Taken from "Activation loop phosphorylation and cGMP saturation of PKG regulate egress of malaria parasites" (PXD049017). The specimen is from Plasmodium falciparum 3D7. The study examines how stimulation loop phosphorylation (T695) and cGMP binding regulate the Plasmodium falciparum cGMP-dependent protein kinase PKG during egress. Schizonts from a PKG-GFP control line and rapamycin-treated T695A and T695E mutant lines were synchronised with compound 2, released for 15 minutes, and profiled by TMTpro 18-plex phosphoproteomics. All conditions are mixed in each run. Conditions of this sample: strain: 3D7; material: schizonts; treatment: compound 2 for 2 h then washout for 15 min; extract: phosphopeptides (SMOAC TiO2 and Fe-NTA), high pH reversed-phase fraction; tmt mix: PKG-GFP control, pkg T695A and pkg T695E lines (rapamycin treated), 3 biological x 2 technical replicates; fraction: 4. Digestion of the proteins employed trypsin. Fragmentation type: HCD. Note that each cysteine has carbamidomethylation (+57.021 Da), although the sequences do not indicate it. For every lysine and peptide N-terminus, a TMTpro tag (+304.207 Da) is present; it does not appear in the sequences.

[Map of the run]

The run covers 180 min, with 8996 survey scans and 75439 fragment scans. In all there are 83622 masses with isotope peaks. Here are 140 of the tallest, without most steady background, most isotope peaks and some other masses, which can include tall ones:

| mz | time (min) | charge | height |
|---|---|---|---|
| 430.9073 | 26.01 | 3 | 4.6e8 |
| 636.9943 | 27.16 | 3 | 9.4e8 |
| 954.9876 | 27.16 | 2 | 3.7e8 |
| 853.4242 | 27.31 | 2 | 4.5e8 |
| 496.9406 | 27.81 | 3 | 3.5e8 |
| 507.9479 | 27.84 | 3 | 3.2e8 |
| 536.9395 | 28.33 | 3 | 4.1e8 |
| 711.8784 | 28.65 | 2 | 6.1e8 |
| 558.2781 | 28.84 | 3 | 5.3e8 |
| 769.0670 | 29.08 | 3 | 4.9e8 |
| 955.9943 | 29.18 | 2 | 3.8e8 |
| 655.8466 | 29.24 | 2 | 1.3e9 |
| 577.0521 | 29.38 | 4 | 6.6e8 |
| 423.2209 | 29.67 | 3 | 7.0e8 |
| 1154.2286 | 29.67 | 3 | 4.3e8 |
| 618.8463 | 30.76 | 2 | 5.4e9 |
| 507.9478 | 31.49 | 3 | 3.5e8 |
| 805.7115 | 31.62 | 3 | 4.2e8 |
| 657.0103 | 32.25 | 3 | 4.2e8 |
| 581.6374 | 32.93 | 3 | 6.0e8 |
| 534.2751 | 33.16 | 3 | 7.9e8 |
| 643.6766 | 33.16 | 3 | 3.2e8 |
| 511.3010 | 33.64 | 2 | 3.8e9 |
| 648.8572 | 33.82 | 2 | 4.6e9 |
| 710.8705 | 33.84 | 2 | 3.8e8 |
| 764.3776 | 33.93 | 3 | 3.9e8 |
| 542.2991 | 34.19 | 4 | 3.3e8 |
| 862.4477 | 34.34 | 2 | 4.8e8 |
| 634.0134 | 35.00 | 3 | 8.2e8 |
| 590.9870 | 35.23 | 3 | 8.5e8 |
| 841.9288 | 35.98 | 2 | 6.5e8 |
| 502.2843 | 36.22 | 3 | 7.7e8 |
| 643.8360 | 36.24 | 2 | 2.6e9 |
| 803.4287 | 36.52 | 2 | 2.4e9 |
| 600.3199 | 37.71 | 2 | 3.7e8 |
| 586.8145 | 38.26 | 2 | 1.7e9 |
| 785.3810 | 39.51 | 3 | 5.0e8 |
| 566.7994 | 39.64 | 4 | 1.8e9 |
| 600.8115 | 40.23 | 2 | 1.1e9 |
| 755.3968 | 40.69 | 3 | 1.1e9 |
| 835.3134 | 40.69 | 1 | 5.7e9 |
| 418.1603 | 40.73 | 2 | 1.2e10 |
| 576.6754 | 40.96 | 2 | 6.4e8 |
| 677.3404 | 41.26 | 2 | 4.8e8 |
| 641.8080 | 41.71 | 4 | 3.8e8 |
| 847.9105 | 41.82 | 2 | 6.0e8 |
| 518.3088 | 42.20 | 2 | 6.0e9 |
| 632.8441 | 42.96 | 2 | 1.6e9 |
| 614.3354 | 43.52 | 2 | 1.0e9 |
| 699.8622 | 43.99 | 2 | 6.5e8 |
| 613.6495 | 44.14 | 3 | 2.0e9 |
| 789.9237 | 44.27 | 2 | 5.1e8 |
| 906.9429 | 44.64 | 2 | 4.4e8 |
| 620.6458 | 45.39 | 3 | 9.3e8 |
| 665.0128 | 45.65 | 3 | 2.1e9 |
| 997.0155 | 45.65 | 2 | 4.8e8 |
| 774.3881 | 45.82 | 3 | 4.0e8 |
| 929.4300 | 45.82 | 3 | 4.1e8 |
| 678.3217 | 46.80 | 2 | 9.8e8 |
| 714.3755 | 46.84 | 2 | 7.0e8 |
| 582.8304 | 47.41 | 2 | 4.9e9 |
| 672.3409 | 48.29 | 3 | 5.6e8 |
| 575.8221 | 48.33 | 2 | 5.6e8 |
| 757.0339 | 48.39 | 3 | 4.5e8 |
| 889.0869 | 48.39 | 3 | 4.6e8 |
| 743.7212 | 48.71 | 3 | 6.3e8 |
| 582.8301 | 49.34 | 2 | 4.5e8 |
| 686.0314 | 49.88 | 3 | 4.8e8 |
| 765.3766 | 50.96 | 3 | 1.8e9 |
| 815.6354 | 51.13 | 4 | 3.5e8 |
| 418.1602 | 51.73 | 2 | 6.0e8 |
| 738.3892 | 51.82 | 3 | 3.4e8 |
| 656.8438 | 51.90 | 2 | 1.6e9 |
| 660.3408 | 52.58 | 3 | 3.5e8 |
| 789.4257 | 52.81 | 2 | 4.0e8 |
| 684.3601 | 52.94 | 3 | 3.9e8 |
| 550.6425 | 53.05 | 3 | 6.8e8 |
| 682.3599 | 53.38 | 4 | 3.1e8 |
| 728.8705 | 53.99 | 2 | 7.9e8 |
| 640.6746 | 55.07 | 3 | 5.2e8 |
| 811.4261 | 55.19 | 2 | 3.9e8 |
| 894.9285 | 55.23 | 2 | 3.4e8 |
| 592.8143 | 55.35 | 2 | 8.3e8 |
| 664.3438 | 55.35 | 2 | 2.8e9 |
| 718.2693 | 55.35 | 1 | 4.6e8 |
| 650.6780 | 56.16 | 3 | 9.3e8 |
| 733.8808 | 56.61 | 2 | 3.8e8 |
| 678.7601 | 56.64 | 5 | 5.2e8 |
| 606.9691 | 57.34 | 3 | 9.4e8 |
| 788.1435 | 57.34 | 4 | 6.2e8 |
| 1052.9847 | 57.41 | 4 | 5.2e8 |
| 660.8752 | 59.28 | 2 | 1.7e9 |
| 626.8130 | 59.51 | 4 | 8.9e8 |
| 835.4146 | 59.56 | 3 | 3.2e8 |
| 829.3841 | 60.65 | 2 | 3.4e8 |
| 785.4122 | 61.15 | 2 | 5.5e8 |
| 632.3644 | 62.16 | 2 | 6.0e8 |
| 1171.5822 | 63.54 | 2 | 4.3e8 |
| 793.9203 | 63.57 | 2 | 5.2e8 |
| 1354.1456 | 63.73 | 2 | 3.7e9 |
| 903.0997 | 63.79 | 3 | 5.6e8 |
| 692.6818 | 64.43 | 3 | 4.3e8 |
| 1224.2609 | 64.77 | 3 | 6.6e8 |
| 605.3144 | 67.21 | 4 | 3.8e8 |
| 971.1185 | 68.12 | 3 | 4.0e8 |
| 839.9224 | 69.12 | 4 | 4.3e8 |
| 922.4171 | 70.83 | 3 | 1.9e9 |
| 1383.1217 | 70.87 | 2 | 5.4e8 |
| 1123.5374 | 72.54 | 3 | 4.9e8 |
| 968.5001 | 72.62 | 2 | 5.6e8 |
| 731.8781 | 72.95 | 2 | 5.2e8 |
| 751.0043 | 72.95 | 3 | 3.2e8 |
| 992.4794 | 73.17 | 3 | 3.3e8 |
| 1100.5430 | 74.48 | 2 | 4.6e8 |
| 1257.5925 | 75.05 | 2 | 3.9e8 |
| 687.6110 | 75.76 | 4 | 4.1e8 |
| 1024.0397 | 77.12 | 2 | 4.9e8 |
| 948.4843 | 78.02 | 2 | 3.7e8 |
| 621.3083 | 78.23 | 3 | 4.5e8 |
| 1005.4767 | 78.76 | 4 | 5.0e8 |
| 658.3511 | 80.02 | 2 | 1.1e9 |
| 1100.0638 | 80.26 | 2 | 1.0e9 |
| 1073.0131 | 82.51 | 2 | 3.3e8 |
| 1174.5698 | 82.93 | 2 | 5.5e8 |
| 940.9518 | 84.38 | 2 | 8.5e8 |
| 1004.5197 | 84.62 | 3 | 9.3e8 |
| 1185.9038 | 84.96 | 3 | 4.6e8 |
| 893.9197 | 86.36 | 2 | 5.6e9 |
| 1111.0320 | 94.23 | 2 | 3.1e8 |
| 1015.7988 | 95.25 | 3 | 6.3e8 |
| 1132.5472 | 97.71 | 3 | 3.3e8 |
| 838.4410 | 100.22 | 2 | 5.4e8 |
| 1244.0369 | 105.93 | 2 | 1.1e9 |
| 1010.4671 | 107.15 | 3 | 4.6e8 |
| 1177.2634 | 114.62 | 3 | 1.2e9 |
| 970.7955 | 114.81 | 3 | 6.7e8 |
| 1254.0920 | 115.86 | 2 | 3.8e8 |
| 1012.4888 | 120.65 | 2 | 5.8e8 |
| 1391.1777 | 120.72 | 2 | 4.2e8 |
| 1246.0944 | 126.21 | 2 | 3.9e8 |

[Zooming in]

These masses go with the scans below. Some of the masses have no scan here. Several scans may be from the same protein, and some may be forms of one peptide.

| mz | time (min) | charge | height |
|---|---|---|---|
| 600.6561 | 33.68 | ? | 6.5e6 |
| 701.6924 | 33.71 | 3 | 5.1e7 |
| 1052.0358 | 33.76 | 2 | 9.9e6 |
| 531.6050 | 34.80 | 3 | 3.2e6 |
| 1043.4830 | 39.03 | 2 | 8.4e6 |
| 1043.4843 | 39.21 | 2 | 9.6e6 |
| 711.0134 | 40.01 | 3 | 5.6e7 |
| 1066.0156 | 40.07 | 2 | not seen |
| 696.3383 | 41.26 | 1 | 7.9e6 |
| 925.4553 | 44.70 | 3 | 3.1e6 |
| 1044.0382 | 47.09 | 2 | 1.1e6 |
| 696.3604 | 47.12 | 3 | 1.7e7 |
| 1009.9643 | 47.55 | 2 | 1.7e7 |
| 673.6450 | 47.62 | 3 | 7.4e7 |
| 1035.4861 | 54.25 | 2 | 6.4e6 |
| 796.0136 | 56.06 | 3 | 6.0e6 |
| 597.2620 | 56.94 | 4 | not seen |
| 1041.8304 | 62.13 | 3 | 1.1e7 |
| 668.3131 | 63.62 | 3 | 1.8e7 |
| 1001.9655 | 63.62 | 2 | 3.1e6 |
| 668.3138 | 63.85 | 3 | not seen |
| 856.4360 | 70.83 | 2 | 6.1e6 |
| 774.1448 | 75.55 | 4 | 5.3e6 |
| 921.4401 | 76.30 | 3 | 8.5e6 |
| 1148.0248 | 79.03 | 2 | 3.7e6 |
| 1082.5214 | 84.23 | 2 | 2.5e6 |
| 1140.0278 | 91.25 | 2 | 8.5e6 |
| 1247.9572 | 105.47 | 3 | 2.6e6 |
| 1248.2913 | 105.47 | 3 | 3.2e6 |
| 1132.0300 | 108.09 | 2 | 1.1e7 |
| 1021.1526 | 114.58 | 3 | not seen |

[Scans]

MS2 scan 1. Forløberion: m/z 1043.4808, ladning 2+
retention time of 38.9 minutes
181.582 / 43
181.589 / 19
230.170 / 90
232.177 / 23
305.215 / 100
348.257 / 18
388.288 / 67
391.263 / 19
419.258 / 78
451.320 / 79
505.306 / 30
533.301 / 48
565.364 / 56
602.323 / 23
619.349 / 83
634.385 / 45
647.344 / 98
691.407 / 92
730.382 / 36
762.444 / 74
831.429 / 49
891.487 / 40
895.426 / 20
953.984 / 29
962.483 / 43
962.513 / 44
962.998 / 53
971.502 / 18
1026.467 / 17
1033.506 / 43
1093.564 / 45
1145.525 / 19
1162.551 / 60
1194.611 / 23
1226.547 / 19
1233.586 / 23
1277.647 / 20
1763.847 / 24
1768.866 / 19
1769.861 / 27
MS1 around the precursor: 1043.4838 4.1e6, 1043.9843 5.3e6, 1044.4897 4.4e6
Ion assignments: 305.215 cleaved tag, 391.263 a1, 419.258 b1, 451.320 y1, 505.306 a2, 533.301 b2, 565.364 y2, 619.349 a3, 634.385 y3-H3PO4, 647.344 b3, 691.407 y4-H3PO4, 730.382 b4-CH4SO, 762.444 y5-H3PO4, 831.429 b5-CH4SO, 891.487 y6-H3PO4, 895.426 b5, 1026.467 b6, 1033.506 b7-CH4SO, 1093.564 y8-H3PO4, 1162.551 b8-CH4SO, 1194.611 y9-H3PO4, 1226.547 b8, 1233.586 b9-CH4SO
First choice: NNNM[Oxidation]TMAEAGS[Phospho]NK
How sure: firm
Source protein: CSTF domain-containing protein, putative (PF3D7_0933000, Q8I0W1)

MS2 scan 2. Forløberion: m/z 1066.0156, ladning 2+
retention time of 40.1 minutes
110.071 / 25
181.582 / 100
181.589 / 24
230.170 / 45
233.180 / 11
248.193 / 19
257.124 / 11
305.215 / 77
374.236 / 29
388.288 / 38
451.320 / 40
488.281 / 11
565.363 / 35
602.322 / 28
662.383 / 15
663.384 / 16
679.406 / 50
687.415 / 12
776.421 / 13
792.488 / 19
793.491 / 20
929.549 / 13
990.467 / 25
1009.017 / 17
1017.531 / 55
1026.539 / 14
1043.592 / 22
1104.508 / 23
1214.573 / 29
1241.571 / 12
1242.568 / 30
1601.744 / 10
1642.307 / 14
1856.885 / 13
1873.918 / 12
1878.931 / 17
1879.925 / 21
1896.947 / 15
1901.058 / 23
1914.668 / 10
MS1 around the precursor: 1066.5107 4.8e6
Ion assignments: 110.071 Imm-H, 305.215 cleaved tag, 451.320 y1, 488.281 b2-H3PO4, 565.363 y2, 602.322 b3-H3PO4, 662.383 y3-NH3, 679.406 y3, 792.488 y4, 929.549 y5, 990.467 b6-H3PO4, 1043.592 y6, 1104.508 b7-H3PO4, 1241.571 b8-H3PO4
First choice: S[Phospho]NNLCDNHINNK
How sure: firm
Source protein: CSTF domain-containing protein, putative (PF3D7_0933000, Q8I0W1)

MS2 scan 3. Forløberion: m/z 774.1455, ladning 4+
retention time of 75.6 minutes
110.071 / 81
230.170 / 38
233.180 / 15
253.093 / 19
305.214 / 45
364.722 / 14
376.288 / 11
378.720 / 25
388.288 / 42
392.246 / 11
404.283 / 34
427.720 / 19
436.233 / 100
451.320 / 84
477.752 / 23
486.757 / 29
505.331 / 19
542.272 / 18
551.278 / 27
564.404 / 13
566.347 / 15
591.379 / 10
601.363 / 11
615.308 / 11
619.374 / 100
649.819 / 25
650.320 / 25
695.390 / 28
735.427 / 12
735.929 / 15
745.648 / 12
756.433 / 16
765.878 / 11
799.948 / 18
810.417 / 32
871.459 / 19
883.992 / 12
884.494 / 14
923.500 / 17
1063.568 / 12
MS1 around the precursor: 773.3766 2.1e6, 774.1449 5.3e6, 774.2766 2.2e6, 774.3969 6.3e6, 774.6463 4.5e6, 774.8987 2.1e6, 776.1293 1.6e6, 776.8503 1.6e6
Ion assignments: 110.071 Imm-H, 253.093 int HD, 305.214 cleaved tag, 376.288 a1, 378.720 b4++, 404.283 b1, 427.720 b5-NH3++, 436.233 b5++, 451.320 y1, 477.752 b6-H2O++, 486.757 b6++, 505.331 b2, 542.272 b7-H2O++, 551.278 b7++, 566.347 y2, 591.379 a3, 601.363 b3-H2O, 615.308 b8++, 619.374 b3, 649.819 b9-H3PO4++, 650.320 b9-H3PO4++ isotope, 695.390 y3, 735.427 y7++, 735.929 y7++ isotope, 756.433 b4, 799.948 y8++, 810.417 y4, 871.459 b5, 883.992 y10-H3PO4++, 884.494 y10-H3PO4++ isotope, 923.500 y5
First choice: VTNHDTEQS[Phospho]VENKLDEDK
How sure: firm
Source protein: Secreted ookinete protein, putative (PF3D7_0108700, Q8I255)

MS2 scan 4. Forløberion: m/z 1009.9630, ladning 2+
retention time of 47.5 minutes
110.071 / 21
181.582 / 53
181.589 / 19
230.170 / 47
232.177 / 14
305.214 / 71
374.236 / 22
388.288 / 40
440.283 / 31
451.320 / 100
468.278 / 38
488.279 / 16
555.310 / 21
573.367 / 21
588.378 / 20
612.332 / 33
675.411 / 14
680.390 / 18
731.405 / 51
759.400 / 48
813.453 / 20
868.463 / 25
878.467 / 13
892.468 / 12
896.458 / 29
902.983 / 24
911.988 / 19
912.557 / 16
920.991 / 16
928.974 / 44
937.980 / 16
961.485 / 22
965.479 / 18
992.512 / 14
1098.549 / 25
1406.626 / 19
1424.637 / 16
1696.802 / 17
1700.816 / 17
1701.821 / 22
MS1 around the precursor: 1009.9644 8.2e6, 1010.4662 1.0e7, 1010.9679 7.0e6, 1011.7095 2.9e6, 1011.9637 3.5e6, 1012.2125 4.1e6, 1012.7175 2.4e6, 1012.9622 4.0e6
Ion assignments: 110.071 Imm-H, 305.214 cleaved tag, 440.283 a1, 451.320 y1, 468.278 b1, 555.310 b2, 612.332 b3, 680.390 y3, 731.405 a4, 759.400 b4, 868.463 a5, 892.468 y5-CH4SO, 896.458 b5, 965.479 b6-H3PO4
First choice: YSGFHS[Phospho]M[Oxidation]ENDK
How sure: firm
Source protein: Secreted ookinete protein, putative (PF3D7_0108700, Q8I255)

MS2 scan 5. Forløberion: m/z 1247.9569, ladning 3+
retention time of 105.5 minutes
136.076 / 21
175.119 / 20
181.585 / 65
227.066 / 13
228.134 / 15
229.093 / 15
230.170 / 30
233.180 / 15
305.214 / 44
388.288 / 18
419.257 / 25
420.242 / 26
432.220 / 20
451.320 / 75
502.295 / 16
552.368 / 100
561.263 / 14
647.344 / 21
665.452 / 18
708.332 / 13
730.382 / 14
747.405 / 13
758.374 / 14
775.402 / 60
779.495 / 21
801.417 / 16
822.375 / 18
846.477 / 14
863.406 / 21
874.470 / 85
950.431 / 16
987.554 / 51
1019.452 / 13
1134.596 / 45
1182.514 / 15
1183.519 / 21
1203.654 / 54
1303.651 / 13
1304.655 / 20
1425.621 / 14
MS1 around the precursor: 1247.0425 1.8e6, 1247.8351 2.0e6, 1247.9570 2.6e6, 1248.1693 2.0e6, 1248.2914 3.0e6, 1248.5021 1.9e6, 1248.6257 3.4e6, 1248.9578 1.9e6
Ion assignments: 228.134 int QV, 229.093 int NN, 305.214 cleaved tag, 419.257 b1, 451.320 y1, 552.368 y2, 647.344 b3, 665.452 y3, 747.405 a4, 758.374 b4-NH3, 775.402 b4, 779.495 y4, 846.477 a5, 874.470 b5, 987.554 b6, 1203.654 y8-H3PO4, 1303.651 b9, 1304.655 b9 isotope
First choice: NNNQVISDNIQNDNNIINVPS[Phospho]EENITK
How sure: good
Source protein: Uncharacterized protein (PF3D7_1003400, Q8IK03)

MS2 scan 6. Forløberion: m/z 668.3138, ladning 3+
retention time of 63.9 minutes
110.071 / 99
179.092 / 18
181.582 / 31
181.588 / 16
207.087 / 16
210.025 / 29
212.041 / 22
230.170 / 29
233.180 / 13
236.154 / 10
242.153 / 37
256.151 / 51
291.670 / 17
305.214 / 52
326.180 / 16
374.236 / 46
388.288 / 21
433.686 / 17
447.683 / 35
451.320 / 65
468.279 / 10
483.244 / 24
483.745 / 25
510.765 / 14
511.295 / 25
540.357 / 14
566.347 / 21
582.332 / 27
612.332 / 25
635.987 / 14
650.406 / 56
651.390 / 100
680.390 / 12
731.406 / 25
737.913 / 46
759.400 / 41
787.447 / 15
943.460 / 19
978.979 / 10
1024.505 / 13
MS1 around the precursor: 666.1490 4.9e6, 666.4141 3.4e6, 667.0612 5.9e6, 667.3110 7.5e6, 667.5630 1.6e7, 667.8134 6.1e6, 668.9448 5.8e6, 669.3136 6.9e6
Against scan 4, the neutral mass is about 15.99 Da lighter. The peaks in common include scan 4's b1, b3, b4, y1 and y3.
Ion assignments: 110.071 Imm-H, 305.214 cleaved tag, 451.320 y1, 468.279 b1, 483.244 b6-H3PO4++, 483.745 b6-H3PO4++ isotope, 566.347 y2, 612.332 b3, 680.390 y3, 731.406 a4, 759.400 b4
First choice: YSGFHS[Phospho]MENDK
How sure: firm
Source protein: Secreted ookinete protein, putative (PF3D7_0108700, Q8I255)

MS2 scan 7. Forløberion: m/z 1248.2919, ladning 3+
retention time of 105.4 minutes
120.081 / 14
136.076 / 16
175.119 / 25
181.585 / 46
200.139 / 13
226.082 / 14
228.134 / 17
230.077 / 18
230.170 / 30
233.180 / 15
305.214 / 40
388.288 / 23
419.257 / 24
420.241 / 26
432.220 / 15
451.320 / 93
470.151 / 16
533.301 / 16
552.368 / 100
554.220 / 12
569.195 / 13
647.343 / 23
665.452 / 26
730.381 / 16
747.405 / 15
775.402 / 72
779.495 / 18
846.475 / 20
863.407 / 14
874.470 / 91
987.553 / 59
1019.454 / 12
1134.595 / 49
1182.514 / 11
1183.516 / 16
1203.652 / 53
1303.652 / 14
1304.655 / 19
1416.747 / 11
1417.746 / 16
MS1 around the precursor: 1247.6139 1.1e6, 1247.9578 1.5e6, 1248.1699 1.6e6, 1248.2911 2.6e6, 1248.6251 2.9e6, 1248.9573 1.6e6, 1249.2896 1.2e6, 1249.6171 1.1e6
Ion assignments: 200.139 int QV-CO, 228.134 int QV, 230.077 int DN, 305.214 cleaved tag, 419.257 b1, 451.320 y1, 533.301 b2, 552.368 y2, 647.343 b3, 665.452 y3, 747.405 a4, 775.402 b4, 779.495 y4, 846.475 a5, 874.470 b5, 987.553 b6, 1203.652 y8-H3PO4, 1303.652 b9, 1304.655 b9 isotope, 1416.747 b10, 1417.746 b10 isotope
First choice: NNNQVISDNIQNDNNIINVPS[Phospho]EENITK picked at isotope +1
How sure: tentative
Also possible: NNNQVISDNIQNDNNIIN[Deamidated]VPS[Phospho]EENITK [speculative]
The 1 Da shift has two readings: isotope or deamidation.
Source protein: Uncharacterized protein (PF3D7_1003400, Q8IK03)

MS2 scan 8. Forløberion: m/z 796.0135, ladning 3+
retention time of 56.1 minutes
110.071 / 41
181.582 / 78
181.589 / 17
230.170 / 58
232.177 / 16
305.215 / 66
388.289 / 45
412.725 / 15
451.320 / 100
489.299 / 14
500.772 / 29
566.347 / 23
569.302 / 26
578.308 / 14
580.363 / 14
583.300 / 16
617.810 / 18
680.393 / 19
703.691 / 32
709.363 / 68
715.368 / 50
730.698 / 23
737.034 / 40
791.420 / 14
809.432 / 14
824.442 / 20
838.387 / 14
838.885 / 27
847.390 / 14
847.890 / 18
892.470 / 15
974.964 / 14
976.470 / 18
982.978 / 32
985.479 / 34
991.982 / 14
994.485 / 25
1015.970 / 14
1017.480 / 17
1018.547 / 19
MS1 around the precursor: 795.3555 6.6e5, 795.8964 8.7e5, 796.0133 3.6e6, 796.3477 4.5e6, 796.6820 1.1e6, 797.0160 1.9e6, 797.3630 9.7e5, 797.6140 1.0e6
Compared with scan 6, this peptide measures about 383.10 Da heavier. Shared peaks include that scan's y1, y2 and y3.
Ion assignments: 110.071 Imm-H, 305.215 cleaved tag, 412.725 b4-H3PO4++, 451.320 y1, 566.347 y2, 583.300 b7-H3PO4++, 680.393 y3, 791.420 y4-H2O, 809.432 y4, 824.442 b4-H3PO4, 892.470 y5-CH4SO
First choice: MRYS[Phospho]GFHS[Phospho]M[Oxidation]ENDK
How sure: firm
Source protein: Secreted ookinete protein, putative (PF3D7_0108700, Q8I255)

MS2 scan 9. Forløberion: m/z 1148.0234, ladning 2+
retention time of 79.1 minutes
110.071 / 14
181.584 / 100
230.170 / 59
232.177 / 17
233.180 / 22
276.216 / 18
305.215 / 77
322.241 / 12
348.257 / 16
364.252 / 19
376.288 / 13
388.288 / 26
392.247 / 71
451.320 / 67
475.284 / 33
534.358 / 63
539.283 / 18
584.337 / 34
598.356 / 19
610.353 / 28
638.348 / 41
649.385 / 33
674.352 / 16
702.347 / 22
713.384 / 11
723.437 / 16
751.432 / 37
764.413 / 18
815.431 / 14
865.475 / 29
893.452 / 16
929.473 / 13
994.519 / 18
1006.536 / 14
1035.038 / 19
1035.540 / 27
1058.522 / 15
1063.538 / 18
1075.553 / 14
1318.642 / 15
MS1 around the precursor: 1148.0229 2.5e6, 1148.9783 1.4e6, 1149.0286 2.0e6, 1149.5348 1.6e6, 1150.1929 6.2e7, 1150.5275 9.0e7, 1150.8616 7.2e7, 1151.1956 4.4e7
Ion assignments: 305.215 cleaved tag, 364.252 a1, 392.247 b1, 451.320 y1, 475.284 b2-CH4SO, 534.358 y2-CH4SO, 539.283 b2, 598.356 y2, 638.348 b3-CH4SO, 649.385 y3-CH4SO, 674.352 a3, 702.347 b3, 713.384 y3, 751.432 b4-CH4SO, 764.413 y4-CH4SO, 815.431 b4, 865.475 b5-CH4SO, 893.452 y5-CH4SO, 929.473 b5, 994.519 b6-CH4SO, 1006.536 y6-CH4SO, 1058.522 b6
First choice: SM[Oxidation]YLNES[Phospho]LEDDM[Oxidation]K
How sure: firm
Source protein: Secreted ookinete protein, putative (PF3D7_0108700, Q8I255)

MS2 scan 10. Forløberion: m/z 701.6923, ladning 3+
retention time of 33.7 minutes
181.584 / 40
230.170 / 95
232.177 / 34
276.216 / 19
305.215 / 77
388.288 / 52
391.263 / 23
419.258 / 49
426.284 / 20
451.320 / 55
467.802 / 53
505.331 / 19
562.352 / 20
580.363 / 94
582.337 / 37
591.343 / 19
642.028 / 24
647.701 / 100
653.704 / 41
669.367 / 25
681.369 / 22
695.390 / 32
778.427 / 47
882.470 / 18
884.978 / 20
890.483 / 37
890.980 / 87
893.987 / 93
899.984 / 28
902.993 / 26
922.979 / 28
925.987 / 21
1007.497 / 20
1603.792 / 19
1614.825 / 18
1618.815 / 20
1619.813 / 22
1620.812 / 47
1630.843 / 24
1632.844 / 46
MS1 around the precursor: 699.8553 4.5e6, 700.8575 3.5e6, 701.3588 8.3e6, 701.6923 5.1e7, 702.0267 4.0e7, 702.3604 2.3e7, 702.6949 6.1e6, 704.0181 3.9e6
Ion assignments: 305.215 cleaved tag, 391.263 a1, 419.258 b1, 426.284 b2++, 451.320 y1, 467.802 b3-H3PO4++, 562.352 y2-H2O, 580.363 y2, 582.337 b5-H3PO4++, 695.390 y3, 778.427 y4-CH4SO, 1007.497 y6-CH4SO, 1620.812 y8-CH4SO
First choice: NKT[Phospho]NDM[Oxidation]DEK
How sure: firm
Source protein: Secreted ookinete protein, putative (PF3D7_0108700, Q8I255)

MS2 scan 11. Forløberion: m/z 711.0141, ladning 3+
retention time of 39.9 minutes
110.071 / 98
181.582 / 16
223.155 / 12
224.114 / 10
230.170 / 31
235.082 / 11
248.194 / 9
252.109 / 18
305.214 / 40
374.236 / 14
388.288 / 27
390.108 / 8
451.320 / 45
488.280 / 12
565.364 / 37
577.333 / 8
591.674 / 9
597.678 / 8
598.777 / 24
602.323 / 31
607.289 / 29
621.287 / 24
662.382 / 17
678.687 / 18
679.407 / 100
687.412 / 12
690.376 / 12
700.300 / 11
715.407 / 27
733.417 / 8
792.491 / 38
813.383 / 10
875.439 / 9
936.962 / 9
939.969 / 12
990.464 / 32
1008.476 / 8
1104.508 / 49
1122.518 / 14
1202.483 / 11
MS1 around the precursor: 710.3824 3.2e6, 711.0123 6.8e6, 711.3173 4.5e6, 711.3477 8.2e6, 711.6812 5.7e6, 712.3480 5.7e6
The same neutral mass as scan 2, in a different charge state and at about the same time. The peaks in common include that scan's y1, y2, y3 and y4.
Ion assignments: 110.071 Imm-H, 224.114 int NH-CO, 252.109 int NH, 305.214 cleaved tag, 390.108 int CDN, 451.320 y1, 488.280 b2-H3PO4, 565.364 y2, 602.323 b3-H3PO4, 621.287 b8-H3PO4++, 662.382 y3-NH3, 679.407 y3, 700.300 b3, 715.407 b4-H3PO4, 792.491 y4, 813.383 b4, 875.439 b5-H3PO4, 990.464 b6-H3PO4, 1104.508 b7-H3PO4, 1202.483 b7
First choice: S[Phospho]NNLCDNHINNK
How sure: firm
Source protein: CSTF domain-containing protein, putative (PF3D7_0933000, Q8I0W1)

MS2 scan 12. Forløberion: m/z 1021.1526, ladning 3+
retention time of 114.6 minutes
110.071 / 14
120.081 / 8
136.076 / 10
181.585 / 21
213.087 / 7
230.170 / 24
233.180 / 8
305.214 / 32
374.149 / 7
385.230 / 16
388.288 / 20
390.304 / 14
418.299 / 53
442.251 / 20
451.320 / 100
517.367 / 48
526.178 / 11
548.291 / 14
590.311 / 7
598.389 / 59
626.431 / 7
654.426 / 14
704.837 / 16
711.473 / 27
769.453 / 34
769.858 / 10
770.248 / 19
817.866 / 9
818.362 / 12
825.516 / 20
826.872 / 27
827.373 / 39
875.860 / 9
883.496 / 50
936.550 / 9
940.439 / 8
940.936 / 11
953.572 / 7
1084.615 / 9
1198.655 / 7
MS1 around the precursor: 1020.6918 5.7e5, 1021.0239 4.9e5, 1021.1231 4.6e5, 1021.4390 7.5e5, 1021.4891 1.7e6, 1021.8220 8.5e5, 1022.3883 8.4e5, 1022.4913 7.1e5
Ion assignments: nothing assigned
First choice: no peptide assigned

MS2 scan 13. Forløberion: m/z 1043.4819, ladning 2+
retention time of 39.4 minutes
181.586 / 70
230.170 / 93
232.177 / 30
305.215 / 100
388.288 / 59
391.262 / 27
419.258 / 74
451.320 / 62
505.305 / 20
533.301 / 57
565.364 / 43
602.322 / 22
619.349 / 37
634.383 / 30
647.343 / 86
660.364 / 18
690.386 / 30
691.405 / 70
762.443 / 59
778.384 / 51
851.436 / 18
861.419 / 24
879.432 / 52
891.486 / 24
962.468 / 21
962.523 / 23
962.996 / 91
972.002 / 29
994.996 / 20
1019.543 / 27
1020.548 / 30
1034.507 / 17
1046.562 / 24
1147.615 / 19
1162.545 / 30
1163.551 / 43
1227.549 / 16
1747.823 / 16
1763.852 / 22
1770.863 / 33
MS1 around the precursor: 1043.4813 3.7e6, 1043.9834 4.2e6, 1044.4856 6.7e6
Same precursor as scan 1. A modification may sit on another residue here, which would move the fragments between the two sites. The peaks in common include scan 1's b1, b2, b3, y1 and y2.
Ion assignments: 305.215 cleaved tag, 391.262 a1, 419.258 b1, 451.320 y1, 505.305 a2, 533.301 b2, 565.364 y2, 619.349 a3, 634.383 y3-H3PO4, 647.343 b3, 691.405 y4-H3PO4, 762.443 y5-H3PO4, 778.384 b4, 851.436 a5, 861.419 b5-H2O, 879.432 b5, 891.486 y6-H3PO4, 962.468 b6-CH4SO, 962.523 y7-H3PO4, 1162.545 b8-CH4SO
First choice: NNNMTM[Oxidation]AEAGS[Phospho]NK
How sure: firm
Source protein: CSTF domain-containing protein, putative (PF3D7_0933000, Q8I0W1)

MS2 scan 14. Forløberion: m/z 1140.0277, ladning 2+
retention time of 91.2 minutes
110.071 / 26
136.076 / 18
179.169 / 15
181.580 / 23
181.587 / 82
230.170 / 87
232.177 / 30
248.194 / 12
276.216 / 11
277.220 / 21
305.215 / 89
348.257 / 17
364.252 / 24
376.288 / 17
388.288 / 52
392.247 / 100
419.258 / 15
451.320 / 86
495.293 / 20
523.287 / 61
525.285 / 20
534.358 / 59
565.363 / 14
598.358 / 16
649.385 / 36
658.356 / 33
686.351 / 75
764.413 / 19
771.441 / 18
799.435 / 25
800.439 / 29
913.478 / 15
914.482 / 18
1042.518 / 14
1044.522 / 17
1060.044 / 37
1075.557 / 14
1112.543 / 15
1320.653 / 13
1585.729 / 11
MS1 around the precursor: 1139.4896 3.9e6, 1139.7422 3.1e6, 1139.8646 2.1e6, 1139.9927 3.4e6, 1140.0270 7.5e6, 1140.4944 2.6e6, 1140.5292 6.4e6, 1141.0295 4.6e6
Relative to scan 9, this peptide measures about 15.99 Da lighter. The peaks in common include scan 9's b1, y1 and y2. Shifted by that mass: scan 9's b2 to 523.287, b3 to 686.351, b4 to 799.435, b5 to 913.478, b6 to 1042.518.
Ion assignments: 136.076 Imm-Y, 305.215 cleaved tag, 364.252 a1, 392.247 b1, 451.320 y1, 495.293 a2, 523.287 b2, 534.358 y2-CH4SO, 598.358 y2, 649.385 y3-CH4SO, 658.356 a3, 686.351 b3, 764.413 y4-CH4SO, 771.441 a4, 799.435 b4, 913.478 b5, 1042.518 b6
First choice: SMYLNES[Phospho]LEDDM[Oxidation]K
How sure: firm
Source protein: Secreted ookinete protein, putative (PF3D7_0108700, Q8I255)

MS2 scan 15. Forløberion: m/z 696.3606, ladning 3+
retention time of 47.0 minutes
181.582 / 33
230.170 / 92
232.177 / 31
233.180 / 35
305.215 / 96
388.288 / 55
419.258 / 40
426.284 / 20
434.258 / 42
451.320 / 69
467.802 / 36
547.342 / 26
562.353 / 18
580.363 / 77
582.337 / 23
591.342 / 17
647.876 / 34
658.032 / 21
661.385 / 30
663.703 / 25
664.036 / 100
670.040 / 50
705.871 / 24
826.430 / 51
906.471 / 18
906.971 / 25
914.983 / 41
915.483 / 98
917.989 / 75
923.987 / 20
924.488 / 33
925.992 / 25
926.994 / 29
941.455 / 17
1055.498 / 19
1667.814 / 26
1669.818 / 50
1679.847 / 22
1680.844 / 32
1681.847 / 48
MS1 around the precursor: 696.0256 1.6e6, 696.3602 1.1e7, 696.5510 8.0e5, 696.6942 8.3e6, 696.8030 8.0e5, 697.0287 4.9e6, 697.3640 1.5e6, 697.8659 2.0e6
Relative to scan 10, the neutral mass is about 16.00 Da lighter. Shared peaks include scan 10's b1, b2++, y1 and y2.
Ion assignments: 305.215 cleaved tag, 419.258 b1, 426.284 b2++, 451.320 y1, 467.802 b3-H3PO4++, 562.353 y2-H2O, 580.363 y2, 582.337 b5-H3PO4++, 663.703 p-H3PO4+++, 826.430 y4, 941.455 y5, 1055.498 y6
First choice: NKT[Phospho]NDMDEK
How sure: firm
Source protein: Secreted ookinete protein, putative (PF3D7_0108700, Q8I255)

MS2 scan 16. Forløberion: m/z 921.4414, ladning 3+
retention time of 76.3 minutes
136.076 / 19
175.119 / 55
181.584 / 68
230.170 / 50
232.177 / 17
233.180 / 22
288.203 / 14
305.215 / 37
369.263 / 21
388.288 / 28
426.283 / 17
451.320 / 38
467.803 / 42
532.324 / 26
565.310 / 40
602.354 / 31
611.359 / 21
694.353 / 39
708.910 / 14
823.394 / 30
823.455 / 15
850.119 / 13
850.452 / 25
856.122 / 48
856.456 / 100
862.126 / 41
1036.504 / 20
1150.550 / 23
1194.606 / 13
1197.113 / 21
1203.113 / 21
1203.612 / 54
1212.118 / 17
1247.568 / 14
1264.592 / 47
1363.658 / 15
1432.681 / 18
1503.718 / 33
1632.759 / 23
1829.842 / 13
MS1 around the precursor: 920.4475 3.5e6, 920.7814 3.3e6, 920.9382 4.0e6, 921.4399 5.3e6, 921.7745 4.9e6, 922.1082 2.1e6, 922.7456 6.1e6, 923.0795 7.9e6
Ion assignments: 136.076 Imm-Y, 175.119 y1, 288.203 y2, 305.215 cleaved tag, 369.263 b1++, 426.283 b2++, 467.803 b3-H3PO4++, 532.324 b4-H3PO4++, 565.310 y4, 694.353 y5, 823.394 y6, 1036.504 y8, 1150.550 y9, 1247.568 y10-NH3, 1264.592 y10, 1363.658 y11, 1432.681 y12-H3PO4, 1503.718 y13-H3PO4, 1632.759 y14-H3PO4
First choice: KNT[Phospho]EAS[Phospho]VNNNVEENYLR
How sure: firm
Source protein: Secreted ookinete protein, putative (PF3D7_0108700, Q8I255)

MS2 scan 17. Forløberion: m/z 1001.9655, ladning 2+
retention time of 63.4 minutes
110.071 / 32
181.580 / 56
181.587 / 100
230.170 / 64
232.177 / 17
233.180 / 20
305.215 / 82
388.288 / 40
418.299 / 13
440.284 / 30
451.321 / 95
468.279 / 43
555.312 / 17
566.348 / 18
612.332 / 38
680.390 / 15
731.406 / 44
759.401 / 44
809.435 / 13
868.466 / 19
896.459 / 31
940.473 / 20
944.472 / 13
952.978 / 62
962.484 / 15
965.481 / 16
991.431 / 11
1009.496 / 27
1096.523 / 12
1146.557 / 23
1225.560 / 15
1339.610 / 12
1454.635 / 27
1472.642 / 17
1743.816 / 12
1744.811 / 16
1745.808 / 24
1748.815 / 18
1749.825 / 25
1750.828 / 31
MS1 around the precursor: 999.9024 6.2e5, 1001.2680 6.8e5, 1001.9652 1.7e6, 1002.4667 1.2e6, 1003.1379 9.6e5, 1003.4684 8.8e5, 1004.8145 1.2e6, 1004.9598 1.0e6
The same neutral mass as scan 6, at another charge and at about the same time. Recurring here: that scan's b1, b3, b4, y1, y2 and y3.
Ion assignments: 110.071 Imm-H, 305.215 cleaved tag, 440.284 a1, 451.321 y1, 468.279 b1, 555.312 b2, 566.348 y2, 612.332 b3, 680.390 y3, 731.406 a4, 759.401 b4, 809.435 y4, 868.466 a5, 896.459 b5, 940.473 y5, 952.978 p-H3PO4++, 965.481 b6-H3PO4, 1009.496 y6-H3PO4, 1096.523 b7-H3PO4, 1146.557 y7-H3PO4, 1225.560 b8-H3PO4, 1339.610 b9-H3PO4, 1454.635 b10-H3PO4
First choice: YSGFHS[Phospho]MENDK
How sure: firm
Source protein: Secreted ookinete protein, putative (PF3D7_0108700, Q8I255)

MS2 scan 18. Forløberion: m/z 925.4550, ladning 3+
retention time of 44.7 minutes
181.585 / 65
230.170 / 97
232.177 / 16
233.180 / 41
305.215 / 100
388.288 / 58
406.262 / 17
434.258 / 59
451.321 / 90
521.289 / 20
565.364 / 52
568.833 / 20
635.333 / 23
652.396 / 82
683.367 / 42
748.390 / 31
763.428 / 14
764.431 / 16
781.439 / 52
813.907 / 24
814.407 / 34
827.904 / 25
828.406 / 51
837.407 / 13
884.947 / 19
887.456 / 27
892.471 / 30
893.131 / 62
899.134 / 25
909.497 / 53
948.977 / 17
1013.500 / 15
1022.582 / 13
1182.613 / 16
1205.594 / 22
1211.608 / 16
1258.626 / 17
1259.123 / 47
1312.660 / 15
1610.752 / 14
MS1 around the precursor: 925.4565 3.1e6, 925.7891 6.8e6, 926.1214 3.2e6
Ion assignments: 305.215 cleaved tag, 406.262 a1, 434.258 b1, 451.321 y1, 521.289 b2, 565.364 y2, 568.833 b5-H3PO4++, 635.333 b3, 652.396 y3, 683.367 b7-H3PO4++, 763.428 y4-H2O, 781.439 y4, 827.904 b9-H3PO4++, 892.471 y5-NH3, 909.497 y5, 1022.582 y6, 1182.613 y7
First choice: ESNKS[Phospho]NDECIQESNK
How sure: firm
Source protein: Uncharacterized protein (PF3D7_1003400, Q8IK03)

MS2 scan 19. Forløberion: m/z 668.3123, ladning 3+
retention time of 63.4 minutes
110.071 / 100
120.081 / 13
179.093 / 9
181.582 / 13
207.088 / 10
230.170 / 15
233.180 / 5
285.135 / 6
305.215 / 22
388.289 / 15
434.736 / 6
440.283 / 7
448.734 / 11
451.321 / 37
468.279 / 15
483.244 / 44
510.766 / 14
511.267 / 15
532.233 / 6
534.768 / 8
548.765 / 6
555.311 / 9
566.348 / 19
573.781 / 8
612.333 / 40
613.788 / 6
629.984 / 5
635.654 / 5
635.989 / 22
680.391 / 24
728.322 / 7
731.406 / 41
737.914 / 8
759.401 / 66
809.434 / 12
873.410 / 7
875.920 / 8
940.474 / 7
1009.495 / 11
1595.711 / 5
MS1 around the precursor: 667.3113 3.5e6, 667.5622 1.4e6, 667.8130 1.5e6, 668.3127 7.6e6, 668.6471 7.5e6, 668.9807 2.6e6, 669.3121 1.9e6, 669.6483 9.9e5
The same neutral mass as scan 17, in a different charge state and at about the same time. The peaks in common include that scan's b2, b3, b4, y1, y2, y3, y4 and y5.
Ion assignments: 110.071 Imm-H, 120.081 Imm-F, 285.135 int FH, 305.215 cleaved tag, 440.283 a1, 448.734 b5++, 451.321 y1, 468.279 b1, 483.244 b6-H3PO4++, 532.233 b6++, 548.765 b7-H3PO4++, 555.311 b2, 566.348 y2, 573.781 y7-H3PO4++, 612.333 b3, 635.654 p-H3PO4+++, 680.391 y3, 731.406 a4, 759.401 b4, 809.434 y4, 940.474 y5, 1009.495 y6-H3PO4
First choice: YSGFHS[Phospho]MENDK
How sure: firm
Source protein: Secreted ookinete protein, putative (PF3D7_0108700, Q8I255)

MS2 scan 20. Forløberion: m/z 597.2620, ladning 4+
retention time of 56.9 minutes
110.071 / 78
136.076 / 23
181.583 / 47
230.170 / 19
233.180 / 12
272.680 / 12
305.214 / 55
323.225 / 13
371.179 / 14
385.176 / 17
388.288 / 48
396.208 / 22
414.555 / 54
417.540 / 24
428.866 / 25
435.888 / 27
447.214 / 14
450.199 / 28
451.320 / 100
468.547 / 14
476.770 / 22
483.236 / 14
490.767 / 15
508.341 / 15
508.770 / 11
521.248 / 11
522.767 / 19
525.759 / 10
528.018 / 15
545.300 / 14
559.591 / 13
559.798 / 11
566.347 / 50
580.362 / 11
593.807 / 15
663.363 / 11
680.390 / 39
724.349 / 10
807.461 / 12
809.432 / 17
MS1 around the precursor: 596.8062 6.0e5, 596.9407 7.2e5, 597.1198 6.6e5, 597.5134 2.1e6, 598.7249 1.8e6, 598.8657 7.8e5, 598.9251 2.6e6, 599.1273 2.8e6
Same neutral mass as scan 8, at another charge. A modification may sit on another residue here, which would move the fragments between the two sites. Shared peaks include scan 8's y1, y2, y3 and y4.
Ion assignments: 110.071 Imm-H, 136.076 Imm-Y, 305.214 cleaved tag, 396.208 y4-H2O++, 451.320 y1, 522.767 b6-H3PO4++, 566.347 y2, 580.362 a2, 663.363 y3-NH3, 680.390 y3, 809.432 y4
First choice: M[Oxidation]RYS[Phospho]GFHS[Phospho]MENDK
How sure: fair
Also possible: M[Oxidation]RY[Phospho]SGFHS[Phospho]MENDK [speculative]
Localization is not certain.
Source protein: Secreted ookinete protein, putative (PF3D7_0108700, Q8I255)

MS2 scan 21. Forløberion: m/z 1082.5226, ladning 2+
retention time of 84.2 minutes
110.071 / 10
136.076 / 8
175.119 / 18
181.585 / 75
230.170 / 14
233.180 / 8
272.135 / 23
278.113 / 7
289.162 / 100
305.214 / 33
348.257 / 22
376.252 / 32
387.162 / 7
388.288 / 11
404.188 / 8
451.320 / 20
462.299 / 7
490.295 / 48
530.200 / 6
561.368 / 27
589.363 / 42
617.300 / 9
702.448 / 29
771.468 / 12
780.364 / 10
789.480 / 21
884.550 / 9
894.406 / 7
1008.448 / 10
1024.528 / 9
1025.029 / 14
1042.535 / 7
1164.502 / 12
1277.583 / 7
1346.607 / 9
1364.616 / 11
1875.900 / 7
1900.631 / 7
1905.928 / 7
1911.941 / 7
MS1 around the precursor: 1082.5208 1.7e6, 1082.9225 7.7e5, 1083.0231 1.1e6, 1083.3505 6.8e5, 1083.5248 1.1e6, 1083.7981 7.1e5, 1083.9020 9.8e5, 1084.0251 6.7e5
Ion assignments: 136.076 Imm-Y, 175.119 y1, 272.135 y2-NH3, 278.113 int NY, 289.162 y2, 305.214 cleaved tag, 348.257 a1, 376.252 b1, 387.162 y3-NH3, 404.188 y3, 462.299 a2, 490.295 b2, 561.368 a3, 589.363 b3, 617.300 y5, 702.448 b4, 771.468 b5-H2O, 780.364 y6, 789.480 b5, 884.550 b6-H2O, 894.406 y7, 1008.448 y8, 1164.502 y10-H3PO4, 1277.583 y11-H3PO4, 1364.616 y12-H3PO4
First choice: ANVISLS[Phospho]SNNYNVDNR
How sure: tentative
Also possible: ANVISLSS[Phospho]NNYNVDNR [tentative]
Localization is not certain.
Source protein: Uncharacterized protein (PF3D7_1003400, Q8IK03)

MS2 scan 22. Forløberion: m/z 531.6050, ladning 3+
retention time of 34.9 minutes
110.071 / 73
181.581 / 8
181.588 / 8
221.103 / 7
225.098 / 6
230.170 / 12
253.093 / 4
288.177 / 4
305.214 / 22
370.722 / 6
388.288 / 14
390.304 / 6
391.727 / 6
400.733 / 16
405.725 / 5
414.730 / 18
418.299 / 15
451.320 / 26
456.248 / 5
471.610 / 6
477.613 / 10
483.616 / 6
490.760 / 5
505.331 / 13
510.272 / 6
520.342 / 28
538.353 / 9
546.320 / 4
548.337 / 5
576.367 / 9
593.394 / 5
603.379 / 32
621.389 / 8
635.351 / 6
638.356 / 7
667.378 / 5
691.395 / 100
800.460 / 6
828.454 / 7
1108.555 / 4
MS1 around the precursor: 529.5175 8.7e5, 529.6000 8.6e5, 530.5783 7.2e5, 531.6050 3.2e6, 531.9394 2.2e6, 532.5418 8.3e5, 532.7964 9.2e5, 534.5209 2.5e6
Ion assignments: 110.071 Imm-H, 225.098 int DH-CO, 253.093 int DH, 305.214 cleaved tag, 390.304 a1, 405.725 b5-H2O++, 414.730 b5++, 418.299 b1, 451.320 y1, 505.331 b2, 510.272 p-CH4SO+++, 520.342 y2-H3PO4, 576.367 b3, 667.378 y3-H3PO4, 691.395 b4, 800.460 a5, 828.454 b5
First choice: LSADHM[Oxidation]S[Phospho]K
How sure: firm
Source protein: Uncharacterized protein (PF3D7_1003400, Q8IK03)

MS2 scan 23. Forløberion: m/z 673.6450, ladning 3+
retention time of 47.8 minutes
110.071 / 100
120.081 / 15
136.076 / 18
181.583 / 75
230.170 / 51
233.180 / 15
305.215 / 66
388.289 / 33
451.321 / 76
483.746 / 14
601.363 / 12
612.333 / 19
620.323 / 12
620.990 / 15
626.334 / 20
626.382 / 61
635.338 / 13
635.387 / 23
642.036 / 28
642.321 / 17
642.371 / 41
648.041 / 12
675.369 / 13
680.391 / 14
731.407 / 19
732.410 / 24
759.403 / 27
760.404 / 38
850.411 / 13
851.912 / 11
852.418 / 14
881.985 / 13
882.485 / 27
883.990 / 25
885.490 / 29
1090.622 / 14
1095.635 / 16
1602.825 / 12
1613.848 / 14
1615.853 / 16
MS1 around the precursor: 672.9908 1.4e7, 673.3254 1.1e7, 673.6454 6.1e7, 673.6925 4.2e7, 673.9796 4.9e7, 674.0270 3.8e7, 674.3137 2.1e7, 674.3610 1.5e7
The same neutral mass as scan 4, in a different charge state and at about the same time. Recurring here: that scan's b3, b4, y1 and y3.
Ion assignments: 110.071 Imm-H, 120.081 Imm-F, 136.076 Imm-Y, 305.215 cleaved tag, 451.321 y1, 612.333 b3, 680.391 y3, 731.407 a4, 759.403 b4
First choice: YSGFHS[Phospho]M[Oxidation]ENDK
How sure: good
Source protein: Secreted ookinete protein, putative (PF3D7_0108700, Q8I255)

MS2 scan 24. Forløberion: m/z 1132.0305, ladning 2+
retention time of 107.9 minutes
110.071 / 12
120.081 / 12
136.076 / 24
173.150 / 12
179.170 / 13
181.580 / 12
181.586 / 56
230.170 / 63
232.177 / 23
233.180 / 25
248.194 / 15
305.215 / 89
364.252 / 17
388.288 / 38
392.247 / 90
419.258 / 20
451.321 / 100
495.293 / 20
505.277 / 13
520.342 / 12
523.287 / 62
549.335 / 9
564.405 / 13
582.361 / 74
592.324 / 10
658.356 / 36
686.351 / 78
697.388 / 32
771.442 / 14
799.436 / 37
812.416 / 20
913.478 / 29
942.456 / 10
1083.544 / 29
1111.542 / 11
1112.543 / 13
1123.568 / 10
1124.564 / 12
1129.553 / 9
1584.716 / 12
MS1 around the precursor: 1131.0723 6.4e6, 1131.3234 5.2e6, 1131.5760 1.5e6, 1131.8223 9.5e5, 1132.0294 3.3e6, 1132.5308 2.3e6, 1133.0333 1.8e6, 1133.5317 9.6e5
Compared with scan 14, this peptide measures about 15.99 Da lighter. Shared peaks include that scan's b1, b2, b3, b4, b5 and y1. Moved by the same mass: scan 14's y2 to 582.361.
Ion assignments: 136.076 Imm-Y, 305.215 cleaved tag, 364.252 a1, 392.247 b1, 451.321 y1, 495.293 a2, 505.277 b2-H2O, 523.287 b2, 582.361 y2, 658.356 a3, 686.351 b3, 697.388 y3, 771.442 a4, 799.436 b4, 812.416 y4, 913.478 b5, 1111.542 b7-H3PO4, 1112.543 b7-H3PO4 isotope, 1123.568 y7-H3PO4, 1124.564 y7-H3PO4 isotope
First choice: SMYLNES[Phospho]LEDDMK
How sure: firm
Source protein: Secreted ookinete protein, putative (PF3D7_0108700, Q8I255)

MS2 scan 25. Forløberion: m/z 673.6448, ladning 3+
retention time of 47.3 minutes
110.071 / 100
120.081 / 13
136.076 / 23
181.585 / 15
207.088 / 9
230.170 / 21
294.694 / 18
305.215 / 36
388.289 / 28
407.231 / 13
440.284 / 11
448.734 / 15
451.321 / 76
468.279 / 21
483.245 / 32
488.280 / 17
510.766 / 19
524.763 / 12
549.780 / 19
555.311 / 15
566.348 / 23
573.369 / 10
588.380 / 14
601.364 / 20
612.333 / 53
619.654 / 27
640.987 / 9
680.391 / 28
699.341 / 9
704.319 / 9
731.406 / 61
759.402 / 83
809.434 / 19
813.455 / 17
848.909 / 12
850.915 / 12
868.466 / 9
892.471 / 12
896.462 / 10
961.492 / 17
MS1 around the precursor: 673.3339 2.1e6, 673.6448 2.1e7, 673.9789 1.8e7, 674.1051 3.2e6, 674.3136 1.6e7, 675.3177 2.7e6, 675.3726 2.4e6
The same precursor as scan 23 and at about the same time. Shared peaks include scan 23's b3, b4, y1 and y3.
Ion assignments: 110.071 Imm-H, 120.081 Imm-F, 136.076 Imm-Y, 305.215 cleaved tag, 440.284 a1, 448.734 b5++, 451.321 y1, 468.279 b1, 483.245 b6-H3PO4++, 555.311 b2, 566.348 y2, 612.333 b3, 640.987 p-H3PO4+++, 680.391 y3, 731.406 a4, 759.402 b4, 809.434 y4, 868.466 a5, 892.471 y5-CH4SO, 896.462 b5
First choice: YSGFHS[Phospho]M[Oxidation]ENDK
How sure: firm
Source protein: Secreted ookinete protein, putative (PF3D7_0108700, Q8I255)

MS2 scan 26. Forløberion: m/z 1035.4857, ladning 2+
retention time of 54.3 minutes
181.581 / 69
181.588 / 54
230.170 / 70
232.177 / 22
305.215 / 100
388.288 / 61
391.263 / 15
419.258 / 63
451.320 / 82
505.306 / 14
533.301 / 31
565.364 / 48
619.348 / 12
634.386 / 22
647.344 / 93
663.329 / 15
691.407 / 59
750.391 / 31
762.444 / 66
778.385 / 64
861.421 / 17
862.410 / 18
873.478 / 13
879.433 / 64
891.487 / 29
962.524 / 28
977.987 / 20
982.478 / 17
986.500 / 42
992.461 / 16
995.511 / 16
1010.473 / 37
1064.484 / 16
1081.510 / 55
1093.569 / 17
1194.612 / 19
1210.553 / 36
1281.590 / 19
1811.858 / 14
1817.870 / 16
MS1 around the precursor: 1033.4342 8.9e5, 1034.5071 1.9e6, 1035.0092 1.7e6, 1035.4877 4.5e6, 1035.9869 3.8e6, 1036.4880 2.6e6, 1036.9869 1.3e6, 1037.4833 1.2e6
Compared with scan 1, the neutral mass is about 15.99 Da lighter. Recurring here: that scan's b1, b2, b3, y1 and y2. Shifted by that mass: that scan's b5 to 879.433, b6 to 1010.473, b8 to 1210.553.
Ion assignments: 305.215 cleaved tag, 391.263 a1, 419.258 b1, 451.320 y1, 505.306 a2, 533.301 b2, 565.364 y2, 619.348 a3, 634.386 y3-H3PO4, 647.344 b3, 663.329 y10-H3PO4++, 691.407 y4-H3PO4, 750.391 a4, 762.444 y5-H3PO4, 778.385 b4, 861.421 b5-H2O, 862.410 b5-NH3, 879.433 b5, 891.487 y6-H3PO4, 962.524 y7-H3PO4, 982.478 a6, 986.500 p-H3PO4++, 992.461 b6-H2O, 1010.473 b6, 1064.484 b7-NH3, 1081.510 b7, 1093.569 y8-H3PO4, 1194.612 y9-H3PO4, 1210.553 b8, 1281.590 b9
First choice: NNNMTMAEAGS[Phospho]NK
How sure: firm
Source protein: CSTF domain-containing protein, putative (PF3D7_0933000, Q8I0W1)

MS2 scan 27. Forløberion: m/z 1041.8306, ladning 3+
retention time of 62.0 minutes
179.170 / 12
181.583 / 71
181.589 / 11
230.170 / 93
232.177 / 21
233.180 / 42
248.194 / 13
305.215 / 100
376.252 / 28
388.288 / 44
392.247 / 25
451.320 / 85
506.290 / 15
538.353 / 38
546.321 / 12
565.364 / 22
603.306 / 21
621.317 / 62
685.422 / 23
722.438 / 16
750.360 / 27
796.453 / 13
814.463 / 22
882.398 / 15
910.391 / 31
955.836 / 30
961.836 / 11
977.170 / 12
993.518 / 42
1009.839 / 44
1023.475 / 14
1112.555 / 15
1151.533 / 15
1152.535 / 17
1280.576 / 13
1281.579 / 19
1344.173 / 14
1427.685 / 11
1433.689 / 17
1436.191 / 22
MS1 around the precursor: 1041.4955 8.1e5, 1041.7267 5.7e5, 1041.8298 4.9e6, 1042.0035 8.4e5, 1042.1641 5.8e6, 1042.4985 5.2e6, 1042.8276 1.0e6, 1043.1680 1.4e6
Ion assignments: 305.215 cleaved tag, 392.247 b1, 451.320 y1, 506.290 b2, 538.353 y2, 603.306 b3-H2O, 621.317 b3, 685.422 y3, 750.360 b4, 796.453 y4-H2O, 814.463 y4, 882.398 a5, 910.391 b5, 1023.475 b6, 1112.555 y7-H3PO4, 1151.533 b7, 1152.535 b7 isotope, 1280.576 b8, 1281.579 b8 isotope
First choice: SNDECIQESNKS[Phospho]NDEFSK
How sure: good
Also possible: SNDECIQES[Phospho]NKSNDEFSK [speculative]
Localization is not certain.
Source protein: Uncharacterized protein (PF3D7_1003400, Q8IK03)

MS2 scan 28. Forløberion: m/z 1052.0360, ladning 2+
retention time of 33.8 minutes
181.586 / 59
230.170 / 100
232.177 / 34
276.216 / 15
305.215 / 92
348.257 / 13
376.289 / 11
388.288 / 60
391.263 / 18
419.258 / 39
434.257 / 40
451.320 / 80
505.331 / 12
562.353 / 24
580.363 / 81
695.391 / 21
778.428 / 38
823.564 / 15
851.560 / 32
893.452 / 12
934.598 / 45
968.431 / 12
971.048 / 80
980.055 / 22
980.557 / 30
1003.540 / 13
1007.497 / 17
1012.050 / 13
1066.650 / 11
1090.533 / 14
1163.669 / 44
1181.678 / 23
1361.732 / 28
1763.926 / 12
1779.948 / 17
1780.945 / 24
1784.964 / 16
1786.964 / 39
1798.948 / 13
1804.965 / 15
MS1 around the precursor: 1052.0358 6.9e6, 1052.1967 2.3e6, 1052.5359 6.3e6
Same neutral mass as scan 10, in a different charge state and at about the same time. The peaks in common include that scan's b1, y1, y2 and y3.
Ion assignments: 305.215 cleaved tag, 391.263 a1, 419.258 b1, 451.320 y1, 562.353 y2-H2O, 580.363 y2, 695.391 y3, 778.428 y4-CH4SO, 823.564 a2, 851.560 b2, 893.452 y5-CH4SO, 934.598 b3-H3PO4, 1007.497 y6-CH4SO, 1163.669 b5-H3PO4
First choice: NKT[Phospho]NDM[Oxidation]DEK
How sure: firm
Source protein: Secreted ookinete protein, putative (PF3D7_0108700, Q8I255)

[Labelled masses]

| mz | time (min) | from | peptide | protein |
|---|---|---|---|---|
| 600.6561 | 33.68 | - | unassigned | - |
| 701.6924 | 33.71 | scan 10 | NKT[Phospho]NDM[Oxidation]DEK | Secreted ookinete protein, putative (Q8I255) |
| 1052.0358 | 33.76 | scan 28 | NKT[Phospho]NDM[Oxidation]DEK | Secreted ookinete protein, putative (Q8I255) |
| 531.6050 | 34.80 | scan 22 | LSADHM[Oxidation]S[Phospho]K | Uncharacterized protein (Q8IK03) |
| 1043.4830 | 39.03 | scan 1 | NNNM[Oxidation]TMAEAGS[Phospho]NK | CSTF domain-containing protein, putative (Q8I0W1) |
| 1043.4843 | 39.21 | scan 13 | NNNMTM[Oxidation]AEAGS[Phospho]NK | CSTF domain-containing protein, putative (Q8I0W1) |
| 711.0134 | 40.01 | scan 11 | S[Phospho]NNLCDNHINNK | CSTF domain-containing protein, putative (Q8I0W1) |
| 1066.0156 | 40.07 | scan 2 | S[Phospho]NNLCDNHINNK | CSTF domain-containing protein, putative (Q8I0W1) |
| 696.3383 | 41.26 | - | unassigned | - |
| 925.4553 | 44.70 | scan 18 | ESNKS[Phospho]NDECIQESNK | Uncharacterized protein (Q8IK03) |
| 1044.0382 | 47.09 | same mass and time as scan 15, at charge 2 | NKT[Phospho]NDMDEK | Secreted ookinete protein, putative (Q8I255) |
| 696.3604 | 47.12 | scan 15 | NKT[Phospho]NDMDEK | Secreted ookinete protein, putative (Q8I255) |
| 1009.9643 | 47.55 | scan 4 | YSGFHS[Phospho]M[Oxidation]ENDK | Secreted ookinete protein, putative (Q8I255) |
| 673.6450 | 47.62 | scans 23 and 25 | YSGFHS[Phospho]M[Oxidation]ENDK | Secreted ookinete protein, putative (Q8I255) |
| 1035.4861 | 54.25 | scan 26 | NNNMTMAEAGS[Phospho]NK | CSTF domain-containing protein, putative (Q8I0W1) |
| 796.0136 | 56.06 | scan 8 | MRYS[Phospho]GFHS[Phospho]M[Oxidation]ENDK | Secreted ookinete protein, putative (Q8I255) |
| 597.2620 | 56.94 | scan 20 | M[Oxidation]RYS[Phospho]GFHS[Phospho]MENDK (site uncertain) | Secreted ookinete protein, putative (Q8I255) |
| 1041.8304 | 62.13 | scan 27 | SNDECIQESNKS[Phospho]NDEFSK (site uncertain) | Uncharacterized protein (Q8IK03) |
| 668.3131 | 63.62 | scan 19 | YSGFHS[Phospho]MENDK | Secreted ookinete protein, putative (Q8I255) |
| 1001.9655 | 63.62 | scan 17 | YSGFHS[Phospho]MENDK | Secreted ookinete protein, putative (Q8I255) |
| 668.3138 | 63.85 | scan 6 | YSGFHS[Phospho]MENDK | Secreted ookinete protein, putative (Q8I255) |
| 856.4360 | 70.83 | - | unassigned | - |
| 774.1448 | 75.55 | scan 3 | VTNHDTEQS[Phospho]VENKLDEDK | Secreted ookinete protein, putative (Q8I255) |
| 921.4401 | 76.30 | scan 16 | KNT[Phospho]EAS[Phospho]VNNNVEENYLR | Secreted ookinete protein, putative (Q8I255) |
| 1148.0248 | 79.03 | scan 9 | SM[Oxidation]YLNES[Phospho]LEDDM[Oxidation]K | Secreted ookinete protein, putative (Q8I255) |
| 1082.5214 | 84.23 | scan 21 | ANVISLS[Phospho]SNNYNVDNR (site uncertain) | Uncharacterized protein (Q8IK03) |
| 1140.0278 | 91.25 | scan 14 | SMYLNES[Phospho]LEDDM[Oxidation]K | Secreted ookinete protein, putative (Q8I255) |
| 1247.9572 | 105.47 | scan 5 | NNNQVISDNIQNDNNIINVPS[Phospho]EENITK | Uncharacterized protein (Q8IK03) |
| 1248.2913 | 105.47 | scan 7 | NNNQVISDNIQNDNNIINVPS[Phospho]EENITK picked at isotope +1 (uncertain) | Uncharacterized protein (Q8IK03) |
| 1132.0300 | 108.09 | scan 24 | SMYLNES[Phospho]LEDDMK | Secreted ookinete protein, putative (Q8I255) |
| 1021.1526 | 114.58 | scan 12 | unassigned | - |

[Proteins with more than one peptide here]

- Scans 1, 2, 11, 13 and 26: 2 peptides of CSTF domain-containing protein, putative (PF3D7_0933000, Q8I0W1). These scans cover residues 109-120 and 324-336 of its 761 residues.
- Scans 3, 4, 6, 8, 9, 10, 14, 15, 16, 17, 19, 20, 23, 24, 25 and 28: 6 peptides of Secreted ookinete protein, putative (PF3D7_0108700, Q8I255). These scans cover residues 704-716, 879-891, 926-934, 1035-1051 and 1054-1071 of its 1152 residues.
- Scans 5, 7, 18, 21, 22 and 27: 5 peptides of Uncharacterized protein (PF3D7_1003400, Q8IK03). These scans cover residues 403-410, 486-512, 518-539 and 1012-1027 of its 2050 residues.